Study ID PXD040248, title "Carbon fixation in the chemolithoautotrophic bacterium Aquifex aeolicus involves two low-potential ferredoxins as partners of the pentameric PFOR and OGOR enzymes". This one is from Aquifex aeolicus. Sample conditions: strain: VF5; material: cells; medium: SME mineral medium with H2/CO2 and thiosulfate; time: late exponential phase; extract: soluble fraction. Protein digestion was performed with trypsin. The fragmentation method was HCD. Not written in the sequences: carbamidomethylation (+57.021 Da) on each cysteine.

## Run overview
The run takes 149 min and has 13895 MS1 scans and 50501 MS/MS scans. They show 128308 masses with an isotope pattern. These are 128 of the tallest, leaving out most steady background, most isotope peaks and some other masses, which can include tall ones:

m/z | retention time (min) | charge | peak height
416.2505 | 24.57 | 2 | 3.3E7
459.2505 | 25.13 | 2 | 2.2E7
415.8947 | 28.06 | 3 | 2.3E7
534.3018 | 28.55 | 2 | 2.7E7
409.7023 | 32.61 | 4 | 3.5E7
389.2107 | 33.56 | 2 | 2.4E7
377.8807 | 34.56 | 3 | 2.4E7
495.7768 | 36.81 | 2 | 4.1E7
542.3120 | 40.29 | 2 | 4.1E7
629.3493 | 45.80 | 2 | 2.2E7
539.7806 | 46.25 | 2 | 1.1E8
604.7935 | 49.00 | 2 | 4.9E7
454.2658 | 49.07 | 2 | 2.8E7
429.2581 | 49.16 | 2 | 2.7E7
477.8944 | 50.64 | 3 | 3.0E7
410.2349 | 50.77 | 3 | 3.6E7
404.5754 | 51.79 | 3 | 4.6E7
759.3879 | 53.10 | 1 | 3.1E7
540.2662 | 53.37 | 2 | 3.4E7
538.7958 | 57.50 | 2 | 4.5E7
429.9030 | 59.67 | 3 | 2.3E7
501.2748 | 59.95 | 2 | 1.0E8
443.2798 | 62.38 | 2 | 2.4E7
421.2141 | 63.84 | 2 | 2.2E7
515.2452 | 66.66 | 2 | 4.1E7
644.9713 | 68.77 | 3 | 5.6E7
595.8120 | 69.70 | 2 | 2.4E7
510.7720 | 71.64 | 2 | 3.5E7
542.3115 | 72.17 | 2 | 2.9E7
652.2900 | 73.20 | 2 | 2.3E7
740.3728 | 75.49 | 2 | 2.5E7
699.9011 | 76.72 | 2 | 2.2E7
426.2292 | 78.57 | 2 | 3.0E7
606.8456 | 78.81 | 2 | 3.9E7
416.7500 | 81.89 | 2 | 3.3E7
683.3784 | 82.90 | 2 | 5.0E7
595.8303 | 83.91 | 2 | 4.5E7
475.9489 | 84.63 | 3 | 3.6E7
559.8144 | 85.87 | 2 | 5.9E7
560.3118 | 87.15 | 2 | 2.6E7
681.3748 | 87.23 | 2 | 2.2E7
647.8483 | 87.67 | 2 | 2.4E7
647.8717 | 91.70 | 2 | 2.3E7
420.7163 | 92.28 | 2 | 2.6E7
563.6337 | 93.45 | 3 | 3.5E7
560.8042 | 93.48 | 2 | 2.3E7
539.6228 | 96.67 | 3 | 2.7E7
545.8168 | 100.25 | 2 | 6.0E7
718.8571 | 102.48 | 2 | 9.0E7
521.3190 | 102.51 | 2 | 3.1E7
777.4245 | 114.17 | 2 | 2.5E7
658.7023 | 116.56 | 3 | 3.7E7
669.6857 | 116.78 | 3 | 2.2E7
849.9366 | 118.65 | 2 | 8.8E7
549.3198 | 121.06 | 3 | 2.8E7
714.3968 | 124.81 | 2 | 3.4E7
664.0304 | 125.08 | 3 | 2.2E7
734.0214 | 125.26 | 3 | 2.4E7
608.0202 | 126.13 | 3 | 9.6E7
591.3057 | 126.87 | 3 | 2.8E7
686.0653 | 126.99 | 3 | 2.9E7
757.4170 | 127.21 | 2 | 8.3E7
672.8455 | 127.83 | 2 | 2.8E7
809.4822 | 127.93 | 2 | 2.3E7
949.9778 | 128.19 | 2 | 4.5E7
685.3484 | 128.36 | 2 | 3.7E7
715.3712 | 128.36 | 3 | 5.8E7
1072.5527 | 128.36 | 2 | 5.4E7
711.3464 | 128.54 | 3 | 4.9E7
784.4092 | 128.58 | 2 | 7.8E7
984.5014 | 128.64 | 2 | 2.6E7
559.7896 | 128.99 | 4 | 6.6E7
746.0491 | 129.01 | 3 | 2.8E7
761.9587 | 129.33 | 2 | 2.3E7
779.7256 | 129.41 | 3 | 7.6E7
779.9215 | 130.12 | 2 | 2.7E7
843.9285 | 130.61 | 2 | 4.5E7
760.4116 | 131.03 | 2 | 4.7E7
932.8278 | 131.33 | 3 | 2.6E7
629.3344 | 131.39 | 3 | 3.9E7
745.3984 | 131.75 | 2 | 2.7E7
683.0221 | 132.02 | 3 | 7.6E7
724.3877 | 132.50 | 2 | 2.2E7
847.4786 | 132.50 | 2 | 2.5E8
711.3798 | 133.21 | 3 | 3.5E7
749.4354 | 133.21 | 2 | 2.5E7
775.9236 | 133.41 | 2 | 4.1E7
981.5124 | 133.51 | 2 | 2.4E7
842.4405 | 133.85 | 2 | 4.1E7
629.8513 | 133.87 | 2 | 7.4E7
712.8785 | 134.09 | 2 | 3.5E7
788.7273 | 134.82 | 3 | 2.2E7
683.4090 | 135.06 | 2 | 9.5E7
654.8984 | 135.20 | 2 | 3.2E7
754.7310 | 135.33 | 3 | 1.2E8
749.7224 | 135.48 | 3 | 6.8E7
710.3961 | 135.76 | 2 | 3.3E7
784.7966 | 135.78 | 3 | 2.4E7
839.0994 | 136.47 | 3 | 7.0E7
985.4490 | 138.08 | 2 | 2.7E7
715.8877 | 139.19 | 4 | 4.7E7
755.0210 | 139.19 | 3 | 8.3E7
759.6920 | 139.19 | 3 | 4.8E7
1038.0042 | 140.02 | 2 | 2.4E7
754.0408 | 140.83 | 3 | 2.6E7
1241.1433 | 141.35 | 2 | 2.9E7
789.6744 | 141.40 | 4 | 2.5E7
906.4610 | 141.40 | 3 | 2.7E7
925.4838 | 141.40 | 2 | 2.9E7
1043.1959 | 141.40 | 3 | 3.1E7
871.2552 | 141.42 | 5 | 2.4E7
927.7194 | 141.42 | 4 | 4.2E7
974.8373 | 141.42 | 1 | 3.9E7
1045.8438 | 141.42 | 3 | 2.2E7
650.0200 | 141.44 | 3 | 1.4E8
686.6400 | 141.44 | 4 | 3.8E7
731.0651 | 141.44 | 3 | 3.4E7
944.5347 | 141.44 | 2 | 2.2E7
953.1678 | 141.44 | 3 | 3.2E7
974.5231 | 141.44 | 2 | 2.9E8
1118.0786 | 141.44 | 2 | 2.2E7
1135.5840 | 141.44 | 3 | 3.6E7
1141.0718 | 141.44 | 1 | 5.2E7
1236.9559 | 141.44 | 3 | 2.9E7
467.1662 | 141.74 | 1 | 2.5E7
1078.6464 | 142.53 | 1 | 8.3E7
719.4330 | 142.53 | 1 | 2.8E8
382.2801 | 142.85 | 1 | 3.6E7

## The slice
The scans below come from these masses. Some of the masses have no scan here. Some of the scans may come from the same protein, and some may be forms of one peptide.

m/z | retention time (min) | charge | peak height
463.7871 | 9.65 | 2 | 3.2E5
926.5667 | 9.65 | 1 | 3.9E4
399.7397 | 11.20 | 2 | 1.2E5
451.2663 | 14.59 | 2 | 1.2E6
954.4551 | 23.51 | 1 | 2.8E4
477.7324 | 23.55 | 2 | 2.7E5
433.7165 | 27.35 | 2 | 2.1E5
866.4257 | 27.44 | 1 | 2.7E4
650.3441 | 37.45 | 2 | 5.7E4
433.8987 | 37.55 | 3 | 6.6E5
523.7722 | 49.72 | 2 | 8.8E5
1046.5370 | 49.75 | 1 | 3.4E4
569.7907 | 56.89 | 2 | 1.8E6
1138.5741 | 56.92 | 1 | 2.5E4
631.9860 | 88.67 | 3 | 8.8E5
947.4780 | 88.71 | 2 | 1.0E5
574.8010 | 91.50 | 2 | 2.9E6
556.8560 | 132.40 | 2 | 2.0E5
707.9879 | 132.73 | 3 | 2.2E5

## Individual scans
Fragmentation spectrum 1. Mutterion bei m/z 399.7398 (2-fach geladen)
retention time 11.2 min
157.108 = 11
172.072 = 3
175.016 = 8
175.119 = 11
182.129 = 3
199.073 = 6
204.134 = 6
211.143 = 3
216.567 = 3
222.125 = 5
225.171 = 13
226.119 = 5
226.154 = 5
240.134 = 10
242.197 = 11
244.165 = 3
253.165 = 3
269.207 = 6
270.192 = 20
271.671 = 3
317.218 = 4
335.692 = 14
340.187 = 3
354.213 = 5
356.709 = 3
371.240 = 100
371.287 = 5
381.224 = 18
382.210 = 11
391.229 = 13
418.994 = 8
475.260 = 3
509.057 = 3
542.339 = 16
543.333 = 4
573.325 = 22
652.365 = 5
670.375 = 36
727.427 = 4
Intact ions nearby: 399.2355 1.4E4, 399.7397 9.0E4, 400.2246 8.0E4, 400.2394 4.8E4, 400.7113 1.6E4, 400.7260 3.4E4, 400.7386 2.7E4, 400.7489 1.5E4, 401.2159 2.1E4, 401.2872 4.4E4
Explained peaks: 573.33 y5, 670.38 y6 +P, 335.69 y6++, 226.15 b2 +KP, 652.37 b6, 391.23 p-NH3++
Call: KPPESLK (likely)
Source protein: Uncharacterized protein (aq_809, O66992), if the peptide is right

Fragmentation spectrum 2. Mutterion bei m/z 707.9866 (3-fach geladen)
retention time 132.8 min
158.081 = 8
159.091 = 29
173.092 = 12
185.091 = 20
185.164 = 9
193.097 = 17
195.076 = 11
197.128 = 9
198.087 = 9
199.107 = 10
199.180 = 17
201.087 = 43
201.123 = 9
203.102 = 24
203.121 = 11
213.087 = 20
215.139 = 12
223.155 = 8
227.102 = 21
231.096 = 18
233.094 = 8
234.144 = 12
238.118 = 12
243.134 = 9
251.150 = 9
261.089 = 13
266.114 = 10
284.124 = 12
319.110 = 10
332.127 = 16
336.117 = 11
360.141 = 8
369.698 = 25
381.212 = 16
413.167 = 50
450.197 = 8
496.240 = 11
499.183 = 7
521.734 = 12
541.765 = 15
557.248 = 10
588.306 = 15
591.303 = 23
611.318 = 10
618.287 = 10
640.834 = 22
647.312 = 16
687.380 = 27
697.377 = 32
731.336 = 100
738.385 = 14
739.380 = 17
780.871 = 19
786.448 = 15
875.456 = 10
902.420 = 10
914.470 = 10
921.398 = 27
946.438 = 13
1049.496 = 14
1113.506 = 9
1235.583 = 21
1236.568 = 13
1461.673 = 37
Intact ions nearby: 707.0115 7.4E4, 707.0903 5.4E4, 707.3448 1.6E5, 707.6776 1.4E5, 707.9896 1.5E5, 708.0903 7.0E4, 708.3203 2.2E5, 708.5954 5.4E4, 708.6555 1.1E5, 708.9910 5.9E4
Explained peaks: 234.14 y2 +SK, 381.21 y3 +F, 496.24 y4 +D, 921.40 y7 +DYF, 1049.50 y8 +K, 1235.58 y9 +W, 618.29 y9++, 1461.67 y11 +PE, 731.34 y11++, 780.87 y12++ +V, 946.44 y15++ +AEM, 231.10 b2 +ET, 213.09 b2-H2O, 284.12 b3-H2O, 413.17 b4-H2O, 203.10 a2, 332.13 int. AEM, 159.09 imm W
Call: ETAEMVPEWKDYFDFSK (confident)
Source protein: Uncharacterized protein (aq_809, O66992)
Probable co-eluting peptide: DRVFEPGLSM(+15.99)WVVADNIR, 3+, precursor 707.36. Ions: 588.31 y5, 647.31 b5, 687.38 y6, 786.45 y7, 914.47 b8

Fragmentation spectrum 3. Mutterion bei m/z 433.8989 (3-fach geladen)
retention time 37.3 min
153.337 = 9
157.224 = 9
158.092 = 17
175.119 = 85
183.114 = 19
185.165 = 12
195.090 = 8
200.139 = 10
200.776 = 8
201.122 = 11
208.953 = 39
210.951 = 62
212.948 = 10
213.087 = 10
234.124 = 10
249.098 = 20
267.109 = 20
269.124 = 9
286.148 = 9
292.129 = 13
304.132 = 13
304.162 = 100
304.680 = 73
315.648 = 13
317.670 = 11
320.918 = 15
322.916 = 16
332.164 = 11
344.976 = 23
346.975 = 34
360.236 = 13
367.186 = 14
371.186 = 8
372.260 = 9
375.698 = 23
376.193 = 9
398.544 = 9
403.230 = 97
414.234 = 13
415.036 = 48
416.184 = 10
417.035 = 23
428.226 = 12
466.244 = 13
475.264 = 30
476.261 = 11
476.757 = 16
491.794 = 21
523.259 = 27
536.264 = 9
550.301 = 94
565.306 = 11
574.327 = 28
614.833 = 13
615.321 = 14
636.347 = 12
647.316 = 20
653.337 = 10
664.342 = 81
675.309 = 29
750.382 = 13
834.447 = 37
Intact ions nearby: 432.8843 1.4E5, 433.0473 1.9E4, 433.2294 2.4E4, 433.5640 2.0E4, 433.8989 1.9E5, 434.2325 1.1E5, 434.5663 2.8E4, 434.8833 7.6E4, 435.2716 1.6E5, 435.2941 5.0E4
Explained peaks: 175.12 y1 +R, 304.16 y2 +E, 403.23 y3 +V, 550.30 y4 +F, 664.34 y5 +N, 834.45 y7 +GI, 200.14 b2 +AK, 466.24 b4 +EH, 523.26 b5 +G, 636.35 b6 +I, 375.70 b7++ +N, 158.09 y1-NH3, 286.15 y2-H2O, 647.32 y5-NH3, 183.11 b2-NH3, 367.19 b7-NH3++, 428.23 p-NH3+++, 195.09 int. HG, 249.10 int. EH-H2O, 267.11 int. EH
Call: AKEHGINFVER (confident)
Source protein: Uncharacterized protein (aq_809, O66992)

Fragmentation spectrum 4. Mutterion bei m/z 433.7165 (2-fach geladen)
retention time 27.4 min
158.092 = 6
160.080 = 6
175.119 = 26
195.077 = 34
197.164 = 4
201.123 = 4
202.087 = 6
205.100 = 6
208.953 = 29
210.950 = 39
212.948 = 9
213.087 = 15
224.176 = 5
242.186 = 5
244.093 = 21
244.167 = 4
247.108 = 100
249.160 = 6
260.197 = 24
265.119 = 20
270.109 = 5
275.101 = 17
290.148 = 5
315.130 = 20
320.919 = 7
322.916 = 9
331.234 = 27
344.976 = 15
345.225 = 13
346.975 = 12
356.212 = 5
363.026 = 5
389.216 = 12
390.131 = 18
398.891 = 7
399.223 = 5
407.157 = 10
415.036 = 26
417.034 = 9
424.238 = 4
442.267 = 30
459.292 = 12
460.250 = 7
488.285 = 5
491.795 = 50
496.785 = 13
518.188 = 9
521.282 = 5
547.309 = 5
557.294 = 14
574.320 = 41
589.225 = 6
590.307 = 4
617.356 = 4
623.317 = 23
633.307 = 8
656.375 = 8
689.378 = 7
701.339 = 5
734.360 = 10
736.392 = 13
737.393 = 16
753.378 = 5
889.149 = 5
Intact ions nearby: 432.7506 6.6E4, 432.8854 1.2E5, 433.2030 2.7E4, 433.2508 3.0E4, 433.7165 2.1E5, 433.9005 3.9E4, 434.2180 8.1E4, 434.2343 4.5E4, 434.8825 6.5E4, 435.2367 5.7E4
Explained peaks: 260.20 y2 +LK, 331.23 y3 +A, 459.29 y4 +Q, 574.32 y5 +D, 242.19 y2-H2O, 442.27 y4-NH3, 557.29 y5-NH3, 275.10 b2-H2O, 390.13 b3-H2O, 518.19 b4-H2O, 589.23 b5-H2O, 265.12 a2, 315.13 int. DQA, 407.16 int. YDQ
Call: EYDQALK (confident)
Source protein: Uncharacterized protein (aq_809, O66992)

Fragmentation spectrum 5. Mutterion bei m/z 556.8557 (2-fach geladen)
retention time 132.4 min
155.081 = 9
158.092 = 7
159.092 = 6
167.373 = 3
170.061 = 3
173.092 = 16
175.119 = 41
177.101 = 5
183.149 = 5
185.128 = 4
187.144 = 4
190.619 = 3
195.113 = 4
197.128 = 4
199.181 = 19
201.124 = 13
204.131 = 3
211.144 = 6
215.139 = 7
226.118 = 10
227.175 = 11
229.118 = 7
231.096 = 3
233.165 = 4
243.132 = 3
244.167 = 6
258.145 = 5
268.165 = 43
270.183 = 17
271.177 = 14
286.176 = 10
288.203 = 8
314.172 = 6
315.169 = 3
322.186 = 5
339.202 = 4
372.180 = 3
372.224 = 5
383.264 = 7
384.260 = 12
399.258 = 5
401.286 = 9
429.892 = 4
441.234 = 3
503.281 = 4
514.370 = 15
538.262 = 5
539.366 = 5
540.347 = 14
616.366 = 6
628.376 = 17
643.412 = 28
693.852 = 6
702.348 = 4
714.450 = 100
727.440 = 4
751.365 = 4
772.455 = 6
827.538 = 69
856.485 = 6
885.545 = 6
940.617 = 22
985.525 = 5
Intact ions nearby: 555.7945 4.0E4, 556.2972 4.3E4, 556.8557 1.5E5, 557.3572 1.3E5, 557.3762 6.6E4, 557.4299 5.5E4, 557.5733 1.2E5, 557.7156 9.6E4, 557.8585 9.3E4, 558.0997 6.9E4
Explained peaks: 175.12 y1 +R, 288.20 y2 +L, 401.29 y3 +L, 514.37 y4 +I, 643.41 y5 +E, 714.45 y6 +A, 827.54 y7 +I, 940.62 y8 +I, 173.09 b2 +AT, 286.18 b3 +I, 399.26 b4 +I, 158.09 y1-NH3, 271.18 y2-NH3, 384.26 y3-NH3, 155.08 b2-H2O, 268.17 b3-H2O, 185.13 int. IA, 187.14 int. TI-CO, 197.13 int. TI-H2O, 199.18 int. II-CO, 215.14 int. TI, 227.18 int. II, 243.13 int. EI, 314.17 int. IAE
Call: ATIIAEILLR (confident)
Source protein: Potassium channel protein (kch, O67715)

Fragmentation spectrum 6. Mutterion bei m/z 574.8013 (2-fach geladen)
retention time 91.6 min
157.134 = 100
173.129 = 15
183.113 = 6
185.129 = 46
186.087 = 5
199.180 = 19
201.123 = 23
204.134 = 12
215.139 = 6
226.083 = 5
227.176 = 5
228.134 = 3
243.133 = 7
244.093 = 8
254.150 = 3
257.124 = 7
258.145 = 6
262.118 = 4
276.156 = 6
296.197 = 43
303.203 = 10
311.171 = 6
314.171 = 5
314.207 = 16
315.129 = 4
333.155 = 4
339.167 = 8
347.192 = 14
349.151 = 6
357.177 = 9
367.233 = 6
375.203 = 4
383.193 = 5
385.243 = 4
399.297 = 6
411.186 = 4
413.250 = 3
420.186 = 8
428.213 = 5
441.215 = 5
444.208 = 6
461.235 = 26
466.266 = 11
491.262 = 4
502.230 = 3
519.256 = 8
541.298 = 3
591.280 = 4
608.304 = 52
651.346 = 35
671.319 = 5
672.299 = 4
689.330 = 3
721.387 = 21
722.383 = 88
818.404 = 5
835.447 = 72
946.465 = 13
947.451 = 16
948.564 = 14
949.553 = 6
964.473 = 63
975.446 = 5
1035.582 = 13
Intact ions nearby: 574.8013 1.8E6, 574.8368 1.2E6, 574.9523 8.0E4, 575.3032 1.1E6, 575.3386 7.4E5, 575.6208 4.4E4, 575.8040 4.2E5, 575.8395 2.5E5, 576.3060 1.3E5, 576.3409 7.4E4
Explained peaks: 276.16 y2 +EK, 347.19 y3 +A, 461.24 y4 +N, 608.30 y5 +F, 721.39 y6 +L, 964.47 y8 +EN, 185.13 b2 +AL, 314.17 b3 +E, 428.21 b4 +N, 541.30 b5 +L, 258.15 y2-H2O, 444.21 y4-NH3, 591.28 y5-NH3, 818.40 y7-NH3, 946.47 y8-H2O, 947.45 y8-NH3, 411.19 b4-NH3, 157.13 a2, 186.09 int. NA, 215.14 int. LE-CO, 226.08 int. EN-H2O, 228.13 int. NL, 243.13 int. LE, 244.09 int. EN, 262.12 int. FN, 315.13 int. NAE, 333.16 int. FNA, 339.17 int. LEN-H2O, 357.18 int. LEN, 375.20 int. NLF
Call: ALENLFNAEK (confident)
Source protein: Uncharacterized protein (aq_809, O66992)
Probable co-eluting peptide: LSLIAGQYVGK, 2+, precursor 574.84. Ions: 201.12 b2, 204.13 y2, 303.20 y3, 314.21 b3, 466.27 y4, 651.35 y6, 722.38 y7, 1035.58 y10

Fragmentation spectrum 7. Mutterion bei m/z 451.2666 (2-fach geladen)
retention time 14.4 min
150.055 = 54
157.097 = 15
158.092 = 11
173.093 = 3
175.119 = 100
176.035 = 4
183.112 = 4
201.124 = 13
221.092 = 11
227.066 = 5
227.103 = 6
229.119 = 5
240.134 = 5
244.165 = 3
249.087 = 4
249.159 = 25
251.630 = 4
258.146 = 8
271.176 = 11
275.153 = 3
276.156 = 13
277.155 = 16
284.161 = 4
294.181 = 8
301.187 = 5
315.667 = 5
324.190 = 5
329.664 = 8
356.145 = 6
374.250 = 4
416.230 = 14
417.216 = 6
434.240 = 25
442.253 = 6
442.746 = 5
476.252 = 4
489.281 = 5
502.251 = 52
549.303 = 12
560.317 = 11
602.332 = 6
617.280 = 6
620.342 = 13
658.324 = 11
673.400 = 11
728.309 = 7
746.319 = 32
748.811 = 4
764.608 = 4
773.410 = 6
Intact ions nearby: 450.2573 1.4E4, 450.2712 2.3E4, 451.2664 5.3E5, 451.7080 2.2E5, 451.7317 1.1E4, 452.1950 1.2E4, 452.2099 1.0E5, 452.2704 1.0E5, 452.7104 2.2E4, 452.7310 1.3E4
Explained peaks: nothing assigned
Call: unassigned

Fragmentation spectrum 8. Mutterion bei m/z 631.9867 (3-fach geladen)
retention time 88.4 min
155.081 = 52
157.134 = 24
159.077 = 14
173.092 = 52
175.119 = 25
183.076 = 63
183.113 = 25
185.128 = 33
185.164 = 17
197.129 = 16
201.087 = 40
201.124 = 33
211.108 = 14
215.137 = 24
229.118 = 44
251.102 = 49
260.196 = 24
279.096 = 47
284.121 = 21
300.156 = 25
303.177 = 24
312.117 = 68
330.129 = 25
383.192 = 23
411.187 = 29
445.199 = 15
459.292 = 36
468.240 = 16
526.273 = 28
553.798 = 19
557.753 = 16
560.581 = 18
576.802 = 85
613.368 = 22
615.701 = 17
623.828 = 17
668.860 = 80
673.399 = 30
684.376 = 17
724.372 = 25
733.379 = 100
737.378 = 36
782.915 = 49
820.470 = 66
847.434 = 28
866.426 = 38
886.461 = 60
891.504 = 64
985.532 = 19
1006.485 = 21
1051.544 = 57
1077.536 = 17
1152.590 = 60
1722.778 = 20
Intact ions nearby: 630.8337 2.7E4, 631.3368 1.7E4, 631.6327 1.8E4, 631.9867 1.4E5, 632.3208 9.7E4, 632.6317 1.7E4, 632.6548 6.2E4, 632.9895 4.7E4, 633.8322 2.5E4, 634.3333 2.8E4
Explained peaks: 260.20 y2 +LK, 459.29 y4 +QA, 737.38 y6 +YD, 866.43 y7 +E, 1051.54 y9 +GK, 526.27 y9++, 1152.59 y10 +T, 576.80 y10++, 668.86 y12++ +AI, 733.38 y13++ +E, 782.92 y14++ +V, 847.43 y15++ +E, 201.09 b2 +EA, 330.13 b3 +E, 724.37 y13-H2O++, 183.08 b2-H2O, 312.12 b3-H2O, 411.19 b4-H2O, 173.09 a2, 157.13 int. AI-CO, 159.08 int. TG, 185.13 int. AI, 197.13 int. IT-H2O, 201.12 int. EV-CO, 211.11 int. EV-H2O, 215.14 int. IT, 229.12 int. EV, 251.10 int. YD-CO, 279.10 int. YD, 300.16 int. AEV
Call: EAEVEAITGKEYDQALK (confident)
Source protein: Uncharacterized protein (aq_809, O66992)

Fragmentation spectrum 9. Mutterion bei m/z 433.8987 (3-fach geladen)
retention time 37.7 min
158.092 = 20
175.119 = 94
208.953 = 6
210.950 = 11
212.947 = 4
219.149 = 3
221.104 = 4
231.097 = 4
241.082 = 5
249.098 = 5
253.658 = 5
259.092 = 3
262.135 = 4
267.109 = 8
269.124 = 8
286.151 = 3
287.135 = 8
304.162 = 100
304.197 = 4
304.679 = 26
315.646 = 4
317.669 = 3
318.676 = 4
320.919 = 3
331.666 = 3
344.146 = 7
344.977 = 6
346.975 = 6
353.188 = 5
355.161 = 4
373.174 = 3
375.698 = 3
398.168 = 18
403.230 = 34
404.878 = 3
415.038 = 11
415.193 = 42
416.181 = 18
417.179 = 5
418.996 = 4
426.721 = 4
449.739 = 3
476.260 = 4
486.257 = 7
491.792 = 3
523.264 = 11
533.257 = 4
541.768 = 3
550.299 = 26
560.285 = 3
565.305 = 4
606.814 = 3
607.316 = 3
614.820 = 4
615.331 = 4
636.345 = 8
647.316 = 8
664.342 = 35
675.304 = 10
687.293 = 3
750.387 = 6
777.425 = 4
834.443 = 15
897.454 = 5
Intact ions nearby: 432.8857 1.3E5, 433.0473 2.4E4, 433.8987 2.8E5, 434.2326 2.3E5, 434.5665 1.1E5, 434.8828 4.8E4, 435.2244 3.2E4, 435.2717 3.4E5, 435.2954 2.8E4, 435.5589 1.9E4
Same precursor as scan 3 and at about the same time. The peaks in common include scan 3's b6, b7++, y1, y2, y3, y4, y5 and y7.
Explained peaks: 175.12 y1 +R, 304.16 y2 +E, 403.23 y3 +V, 550.30 y4 +F, 664.34 y5 +N, 777.43 y6 +I, 834.44 y7 +G, 486.26 y8++ +H, 614.82 y10++ +KE, 523.26 b5, 262.14 b5++, 636.35 b6 +I, 318.68 b6++, 750.39 b7 +N, 375.70 b7++, 897.45 b8 +F, 158.09 y1-NH3, 286.15 y2-H2O, 287.14 y2-NH3, 647.32 y5-NH3, 541.77 y9-H2O++, 249.10 int. EH-H2O, 267.11 int. EH
Call: AKEHGINFVER (confident)
Source protein: Uncharacterized protein (aq_809, O66992)

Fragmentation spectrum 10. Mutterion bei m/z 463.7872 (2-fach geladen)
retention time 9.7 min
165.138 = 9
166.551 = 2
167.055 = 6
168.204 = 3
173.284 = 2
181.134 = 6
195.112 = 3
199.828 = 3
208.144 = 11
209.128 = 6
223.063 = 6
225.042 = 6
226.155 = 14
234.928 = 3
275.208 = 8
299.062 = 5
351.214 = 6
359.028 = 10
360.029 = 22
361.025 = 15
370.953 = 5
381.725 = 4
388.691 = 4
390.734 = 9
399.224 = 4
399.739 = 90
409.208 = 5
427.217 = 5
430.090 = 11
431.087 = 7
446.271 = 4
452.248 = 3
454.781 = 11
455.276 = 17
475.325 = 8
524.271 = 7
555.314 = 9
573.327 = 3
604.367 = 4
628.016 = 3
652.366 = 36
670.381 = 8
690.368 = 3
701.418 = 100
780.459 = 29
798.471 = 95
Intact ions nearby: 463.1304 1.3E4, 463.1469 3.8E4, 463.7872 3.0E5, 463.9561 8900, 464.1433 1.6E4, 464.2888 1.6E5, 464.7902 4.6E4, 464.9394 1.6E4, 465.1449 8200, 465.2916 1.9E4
Explained peaks: 275.21 y2 +KK, 475.33 y4 +SL, 604.37 y5 +E, 701.42 y6 +P, 351.21 y6++, 798.47 y7 +P, 399.74 y7++, 226.16 b2 +KP, 452.25 b4 +PE, 652.37 b6 +SL, 780.46 b7 +K, 390.73 b7++, 208.14 b2-H2O, 209.13 b2-NH3, 381.73 b7-H2O++, 454.78 p-H2O++, 455.28 p-NH3++, 195.11 int. PP, 427.22 int. PESL, 524.27 int. PPESL, 555.31 int. PESLK
Call: KPPESLKK (confident)
Source protein: Uncharacterized protein (aq_809, O66992)

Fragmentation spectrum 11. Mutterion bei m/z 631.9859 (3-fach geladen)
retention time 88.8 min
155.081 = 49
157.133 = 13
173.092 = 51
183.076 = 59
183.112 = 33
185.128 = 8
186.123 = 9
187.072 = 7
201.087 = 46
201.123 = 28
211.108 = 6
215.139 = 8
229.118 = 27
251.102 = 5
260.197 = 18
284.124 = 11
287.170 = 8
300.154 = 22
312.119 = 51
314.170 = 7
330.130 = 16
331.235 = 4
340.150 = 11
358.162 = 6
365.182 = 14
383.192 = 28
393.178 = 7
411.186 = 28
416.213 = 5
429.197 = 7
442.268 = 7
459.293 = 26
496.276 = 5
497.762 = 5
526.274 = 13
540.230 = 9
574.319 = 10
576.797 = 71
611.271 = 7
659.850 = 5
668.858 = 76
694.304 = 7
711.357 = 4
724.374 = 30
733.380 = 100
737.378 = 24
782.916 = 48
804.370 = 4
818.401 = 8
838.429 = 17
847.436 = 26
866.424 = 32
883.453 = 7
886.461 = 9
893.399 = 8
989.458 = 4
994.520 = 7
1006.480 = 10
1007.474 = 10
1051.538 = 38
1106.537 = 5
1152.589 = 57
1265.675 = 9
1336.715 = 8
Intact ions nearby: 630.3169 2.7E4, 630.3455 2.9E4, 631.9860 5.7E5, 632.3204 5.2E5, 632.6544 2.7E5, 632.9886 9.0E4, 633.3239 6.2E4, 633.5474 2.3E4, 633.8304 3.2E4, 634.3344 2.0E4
Same precursor as scan 8 and at about the same time. The peaks in common include scan 8's y9, y9++, y10, y10++, y12++, y13++, y14++ and y15++.
Explained peaks: 260.20 y2 +LK, 331.24 y3 +A, 459.29 y4 +Q, 574.32 y5 +D, 737.38 y6 +Y, 866.42 y7 +E, 994.52 y8 +K, 497.76 y8++, 1051.54 y9 +G, 526.27 y9++, 1152.59 y10 +T, 576.80 y10++, 1265.68 y11 +I, 1336.72 y12 +A, 668.86 y12++, 733.38 y13++ +E, 782.92 y14++ +V, 847.44 y15++ +E, 201.09 b2 +EA, 330.13 b3 +E, 429.20 b4 +V, 442.27 y4-NH3, 659.85 y12-H2O++, 724.37 y13-H2O++, 838.43 y15-H2O++, 183.08 b2-H2O, 312.12 b3-H2O, 411.19 b4-H2O, 540.23 b5-H2O, 611.27 b6-H2O, 173.09 a2, 157.13 int. AI-CO, 185.13 int. AI, 186.12 int. GK, 201.12 int. EV-CO, 211.11 int. EV-H2O, 215.14 int. IT, 229.12 int. EV, 287.17 int. TGK, 300.15 int. AEV, 314.17 int. EAI, 340.15 int. EVE-H2O, 358.16 int. EVE, 416.21 int. TGKE
Call: EAEVEAITGKEYDQALK (confident)
Source protein: Uncharacterized protein (aq_809, O66992)

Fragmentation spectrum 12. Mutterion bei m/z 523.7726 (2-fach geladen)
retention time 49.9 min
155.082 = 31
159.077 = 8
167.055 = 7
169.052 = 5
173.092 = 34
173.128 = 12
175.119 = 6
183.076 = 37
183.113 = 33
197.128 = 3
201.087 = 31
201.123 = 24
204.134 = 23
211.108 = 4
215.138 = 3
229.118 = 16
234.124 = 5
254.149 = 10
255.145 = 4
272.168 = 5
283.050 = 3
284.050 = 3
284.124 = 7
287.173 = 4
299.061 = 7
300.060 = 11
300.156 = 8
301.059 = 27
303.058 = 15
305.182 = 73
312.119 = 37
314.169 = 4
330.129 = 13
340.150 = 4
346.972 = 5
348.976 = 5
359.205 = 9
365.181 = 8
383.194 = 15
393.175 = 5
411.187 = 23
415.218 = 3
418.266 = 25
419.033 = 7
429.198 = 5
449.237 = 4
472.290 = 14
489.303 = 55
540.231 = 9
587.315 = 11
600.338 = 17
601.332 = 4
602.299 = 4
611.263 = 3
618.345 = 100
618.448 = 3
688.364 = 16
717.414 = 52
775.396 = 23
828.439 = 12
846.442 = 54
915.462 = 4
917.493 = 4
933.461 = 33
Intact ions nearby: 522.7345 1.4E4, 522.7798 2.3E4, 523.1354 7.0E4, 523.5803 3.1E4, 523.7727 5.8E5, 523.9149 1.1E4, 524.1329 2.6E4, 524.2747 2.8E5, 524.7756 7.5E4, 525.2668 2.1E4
Relative to scan 11, this peptide measures about 847.41 Da lighter. Recurring here: scan 11's b2, b3 and b4. Shifted by that mass: scan 11's y9 to 204.13 (y2 here), y10 to 305.18 (y3 here), y11 to 418.27 (y4 here), y12 to 489.30 (y5 here).
Explained peaks: 204.13 y2 +GK, 305.18 y3 +T, 418.27 y4 +I, 489.30 y5 +A, 618.35 y6 +E, 717.41 y7 +V, 917.49 y9 +AE, 201.09 b2 +EA, 330.13 b3 +E, 429.20 b4 +V, 287.17 y3-H2O, 600.34 y6-H2O, 828.44 y8-H2O, 415.22 y8-NH3++, 183.08 b2-H2O, 312.12 b3-H2O, 411.19 b4-H2O, 540.23 b5-H2O, 611.26 b6-H2O, 173.09 a2, 159.08 int. TG, 197.13 int. IT-H2O, 201.12 int. EV-CO, 211.11 int. EV-H2O, 215.14 int. IT, 229.12 int. EV, 300.16 int. AEV, 314.17 int. EAI
Call: EAEVEAITGK (confident)
Source protein: Uncharacterized protein (aq_809, O66992)

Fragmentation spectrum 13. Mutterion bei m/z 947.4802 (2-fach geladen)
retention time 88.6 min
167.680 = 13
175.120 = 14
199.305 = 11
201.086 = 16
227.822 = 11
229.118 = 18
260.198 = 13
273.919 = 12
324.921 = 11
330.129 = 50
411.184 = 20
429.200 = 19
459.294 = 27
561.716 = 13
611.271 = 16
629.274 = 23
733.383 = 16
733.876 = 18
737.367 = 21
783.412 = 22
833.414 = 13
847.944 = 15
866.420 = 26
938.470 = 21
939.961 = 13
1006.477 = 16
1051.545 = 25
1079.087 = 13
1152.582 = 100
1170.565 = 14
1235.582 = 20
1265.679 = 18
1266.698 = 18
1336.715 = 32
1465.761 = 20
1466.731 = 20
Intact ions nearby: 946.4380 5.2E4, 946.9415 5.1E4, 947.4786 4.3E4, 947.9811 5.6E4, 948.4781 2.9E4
The same neutral mass as scan 8, at another charge and at about the same time. Recurring here: that scan's b2, b3, y2, y4, y7, y9 and y13++.
Explained peaks: 260.20 y2 +LK, 459.29 y4 +QA, 866.42 y7 +EYD, 1051.55 y9 +GK, 1265.68 y11 +IT, 1336.72 y12 +A, 1465.76 y13 +E, 733.38 y13++, 201.09 b2 +EA, 330.13 b3 +E, 429.20 b4 +V, 629.27 b6 +EA, 611.27 b6-H2O, 938.47 p-H2O++, 229.12 int. EV
Call: EAEVEAITGKEYDQALK (confident)
Source protein: Uncharacterized protein (aq_809, O66992)

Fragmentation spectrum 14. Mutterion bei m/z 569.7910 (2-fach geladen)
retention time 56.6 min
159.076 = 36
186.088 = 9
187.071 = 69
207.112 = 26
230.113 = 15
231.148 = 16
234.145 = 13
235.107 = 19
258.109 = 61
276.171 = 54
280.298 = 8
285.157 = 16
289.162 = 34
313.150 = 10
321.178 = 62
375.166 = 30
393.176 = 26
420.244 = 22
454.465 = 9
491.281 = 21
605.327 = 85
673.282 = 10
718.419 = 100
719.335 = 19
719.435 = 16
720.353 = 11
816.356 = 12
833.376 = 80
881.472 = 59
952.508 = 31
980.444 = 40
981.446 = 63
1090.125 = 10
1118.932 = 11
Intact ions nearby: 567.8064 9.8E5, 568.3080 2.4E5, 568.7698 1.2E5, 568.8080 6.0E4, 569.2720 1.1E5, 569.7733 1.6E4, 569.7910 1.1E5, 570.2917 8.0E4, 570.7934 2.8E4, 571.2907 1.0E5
Explained peaks: 234.15 y2 +SK, 321.18 y3 +S, 420.24 y4 +V, 491.28 y5 +A, 605.33 y6 +N, 881.47 y8 +YL, 952.51 y9 +A, 187.07 b2 +AD, 258.11 b3 +A, 719.34 b7, 159.08 a2, 230.11 a3, 186.09 int. NA, 207.11 int. AY-CO, 235.11 int. AY, 285.16 int. NAV
Call: ADAYLNAVSSK (confident)
Source protein: Uncharacterized protein (aq_809, O66992)

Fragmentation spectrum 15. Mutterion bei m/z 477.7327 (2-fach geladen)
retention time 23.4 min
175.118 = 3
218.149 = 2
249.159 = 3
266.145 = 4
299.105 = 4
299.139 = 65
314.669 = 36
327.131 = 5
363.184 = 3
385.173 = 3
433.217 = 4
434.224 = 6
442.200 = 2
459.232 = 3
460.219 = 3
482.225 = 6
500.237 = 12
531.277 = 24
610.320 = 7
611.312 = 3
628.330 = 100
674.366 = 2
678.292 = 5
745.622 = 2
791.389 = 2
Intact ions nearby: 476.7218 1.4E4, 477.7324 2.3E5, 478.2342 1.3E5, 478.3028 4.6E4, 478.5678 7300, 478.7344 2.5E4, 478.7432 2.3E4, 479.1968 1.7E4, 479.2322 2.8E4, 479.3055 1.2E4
Explained peaks: 363.18 y3 +SEK, 434.22 y4 +A, 531.28 y5 +P, 266.15 y5++, 628.33 y6 +P, 314.67 y6++, 791.39 y7 +Y, 327.13 b2 +YY, 610.32 y6-H2O, 611.31 y6-NH3, 299.14 a2, 385.17 int. PASE, 482.23 int. PPASE
Call: YYPPASEK (confident)
Source protein: Uncharacterized protein (aq_809, O66992)

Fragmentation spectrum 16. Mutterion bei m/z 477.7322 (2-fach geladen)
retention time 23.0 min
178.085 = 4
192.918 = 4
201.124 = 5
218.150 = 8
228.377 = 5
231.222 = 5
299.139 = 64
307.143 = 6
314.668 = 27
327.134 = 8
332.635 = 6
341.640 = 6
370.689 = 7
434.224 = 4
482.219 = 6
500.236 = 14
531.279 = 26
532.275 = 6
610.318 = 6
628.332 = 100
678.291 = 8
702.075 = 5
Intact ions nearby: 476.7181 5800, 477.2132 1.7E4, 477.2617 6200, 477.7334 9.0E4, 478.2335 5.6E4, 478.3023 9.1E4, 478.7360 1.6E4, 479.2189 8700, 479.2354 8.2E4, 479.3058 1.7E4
The same precursor as scan 15 and at about the same time. The peaks in common include scan 15's b2, y4, y5, y6 and y6++.
Explained peaks: 434.22 y4, 531.28 y5 +P, 628.33 y6 +P, 314.67 y6++, 327.13 b2 +YY, 610.32 y6-H2O, 299.14 a2
Call: YYPPASEK (probable)
Source protein: Uncharacterized protein (aq_809, O66992)

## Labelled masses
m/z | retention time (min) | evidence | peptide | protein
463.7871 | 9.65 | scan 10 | KPPESLKK | Uncharacterized protein (O66992)
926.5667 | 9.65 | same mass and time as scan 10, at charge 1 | KPPESLKK | Uncharacterized protein (O66992)
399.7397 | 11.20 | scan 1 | KPPESLK (uncertain) | Uncharacterized protein (O66992), if the peptide is right
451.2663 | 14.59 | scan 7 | no label | -
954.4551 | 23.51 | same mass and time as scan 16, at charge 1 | YYPPASEK | Uncharacterized protein (O66992)
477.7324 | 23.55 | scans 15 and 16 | YYPPASEK | Uncharacterized protein (O66992)
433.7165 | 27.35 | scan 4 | EYDQALK | Uncharacterized protein (O66992)
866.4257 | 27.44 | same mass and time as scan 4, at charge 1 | EYDQALK | Uncharacterized protein (O66992)
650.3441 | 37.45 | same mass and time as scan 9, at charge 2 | AKEHGINFVER | Uncharacterized protein (O66992)
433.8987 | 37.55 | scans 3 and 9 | AKEHGINFVER | Uncharacterized protein (O66992)
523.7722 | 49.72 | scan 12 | EAEVEAITGK | Uncharacterized protein (O66992)
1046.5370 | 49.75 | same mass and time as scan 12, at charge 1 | EAEVEAITGK | Uncharacterized protein (O66992)
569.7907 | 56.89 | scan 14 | ADAYLNAVSSK | Uncharacterized protein (O66992)
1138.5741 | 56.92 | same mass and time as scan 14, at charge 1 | ADAYLNAVSSK | Uncharacterized protein (O66992)
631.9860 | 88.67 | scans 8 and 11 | EAEVEAITGKEYDQALK | Uncharacterized protein (O66992)
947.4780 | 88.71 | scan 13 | EAEVEAITGKEYDQALK | Uncharacterized protein (O66992)
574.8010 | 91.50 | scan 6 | ALENLFNAEK | Uncharacterized protein (O66992)
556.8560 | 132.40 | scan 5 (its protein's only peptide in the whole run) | ATIIAEILLR | kch (rests on one peptide)
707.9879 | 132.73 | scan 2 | ETAEMVPEWKDYFDFSK | Uncharacterized protein (O66992)

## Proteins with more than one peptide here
- Scans 2, 3, 4, 6, 8, 9, 10, 11, 12, 13, 14, 15 and 16: 9 peptides of Uncharacterized protein (aq_809, O66992). These scans cover residues 23-38, 80-107, 185-195 and 210-236 of its 272 residues. Scan 1 may belong here too.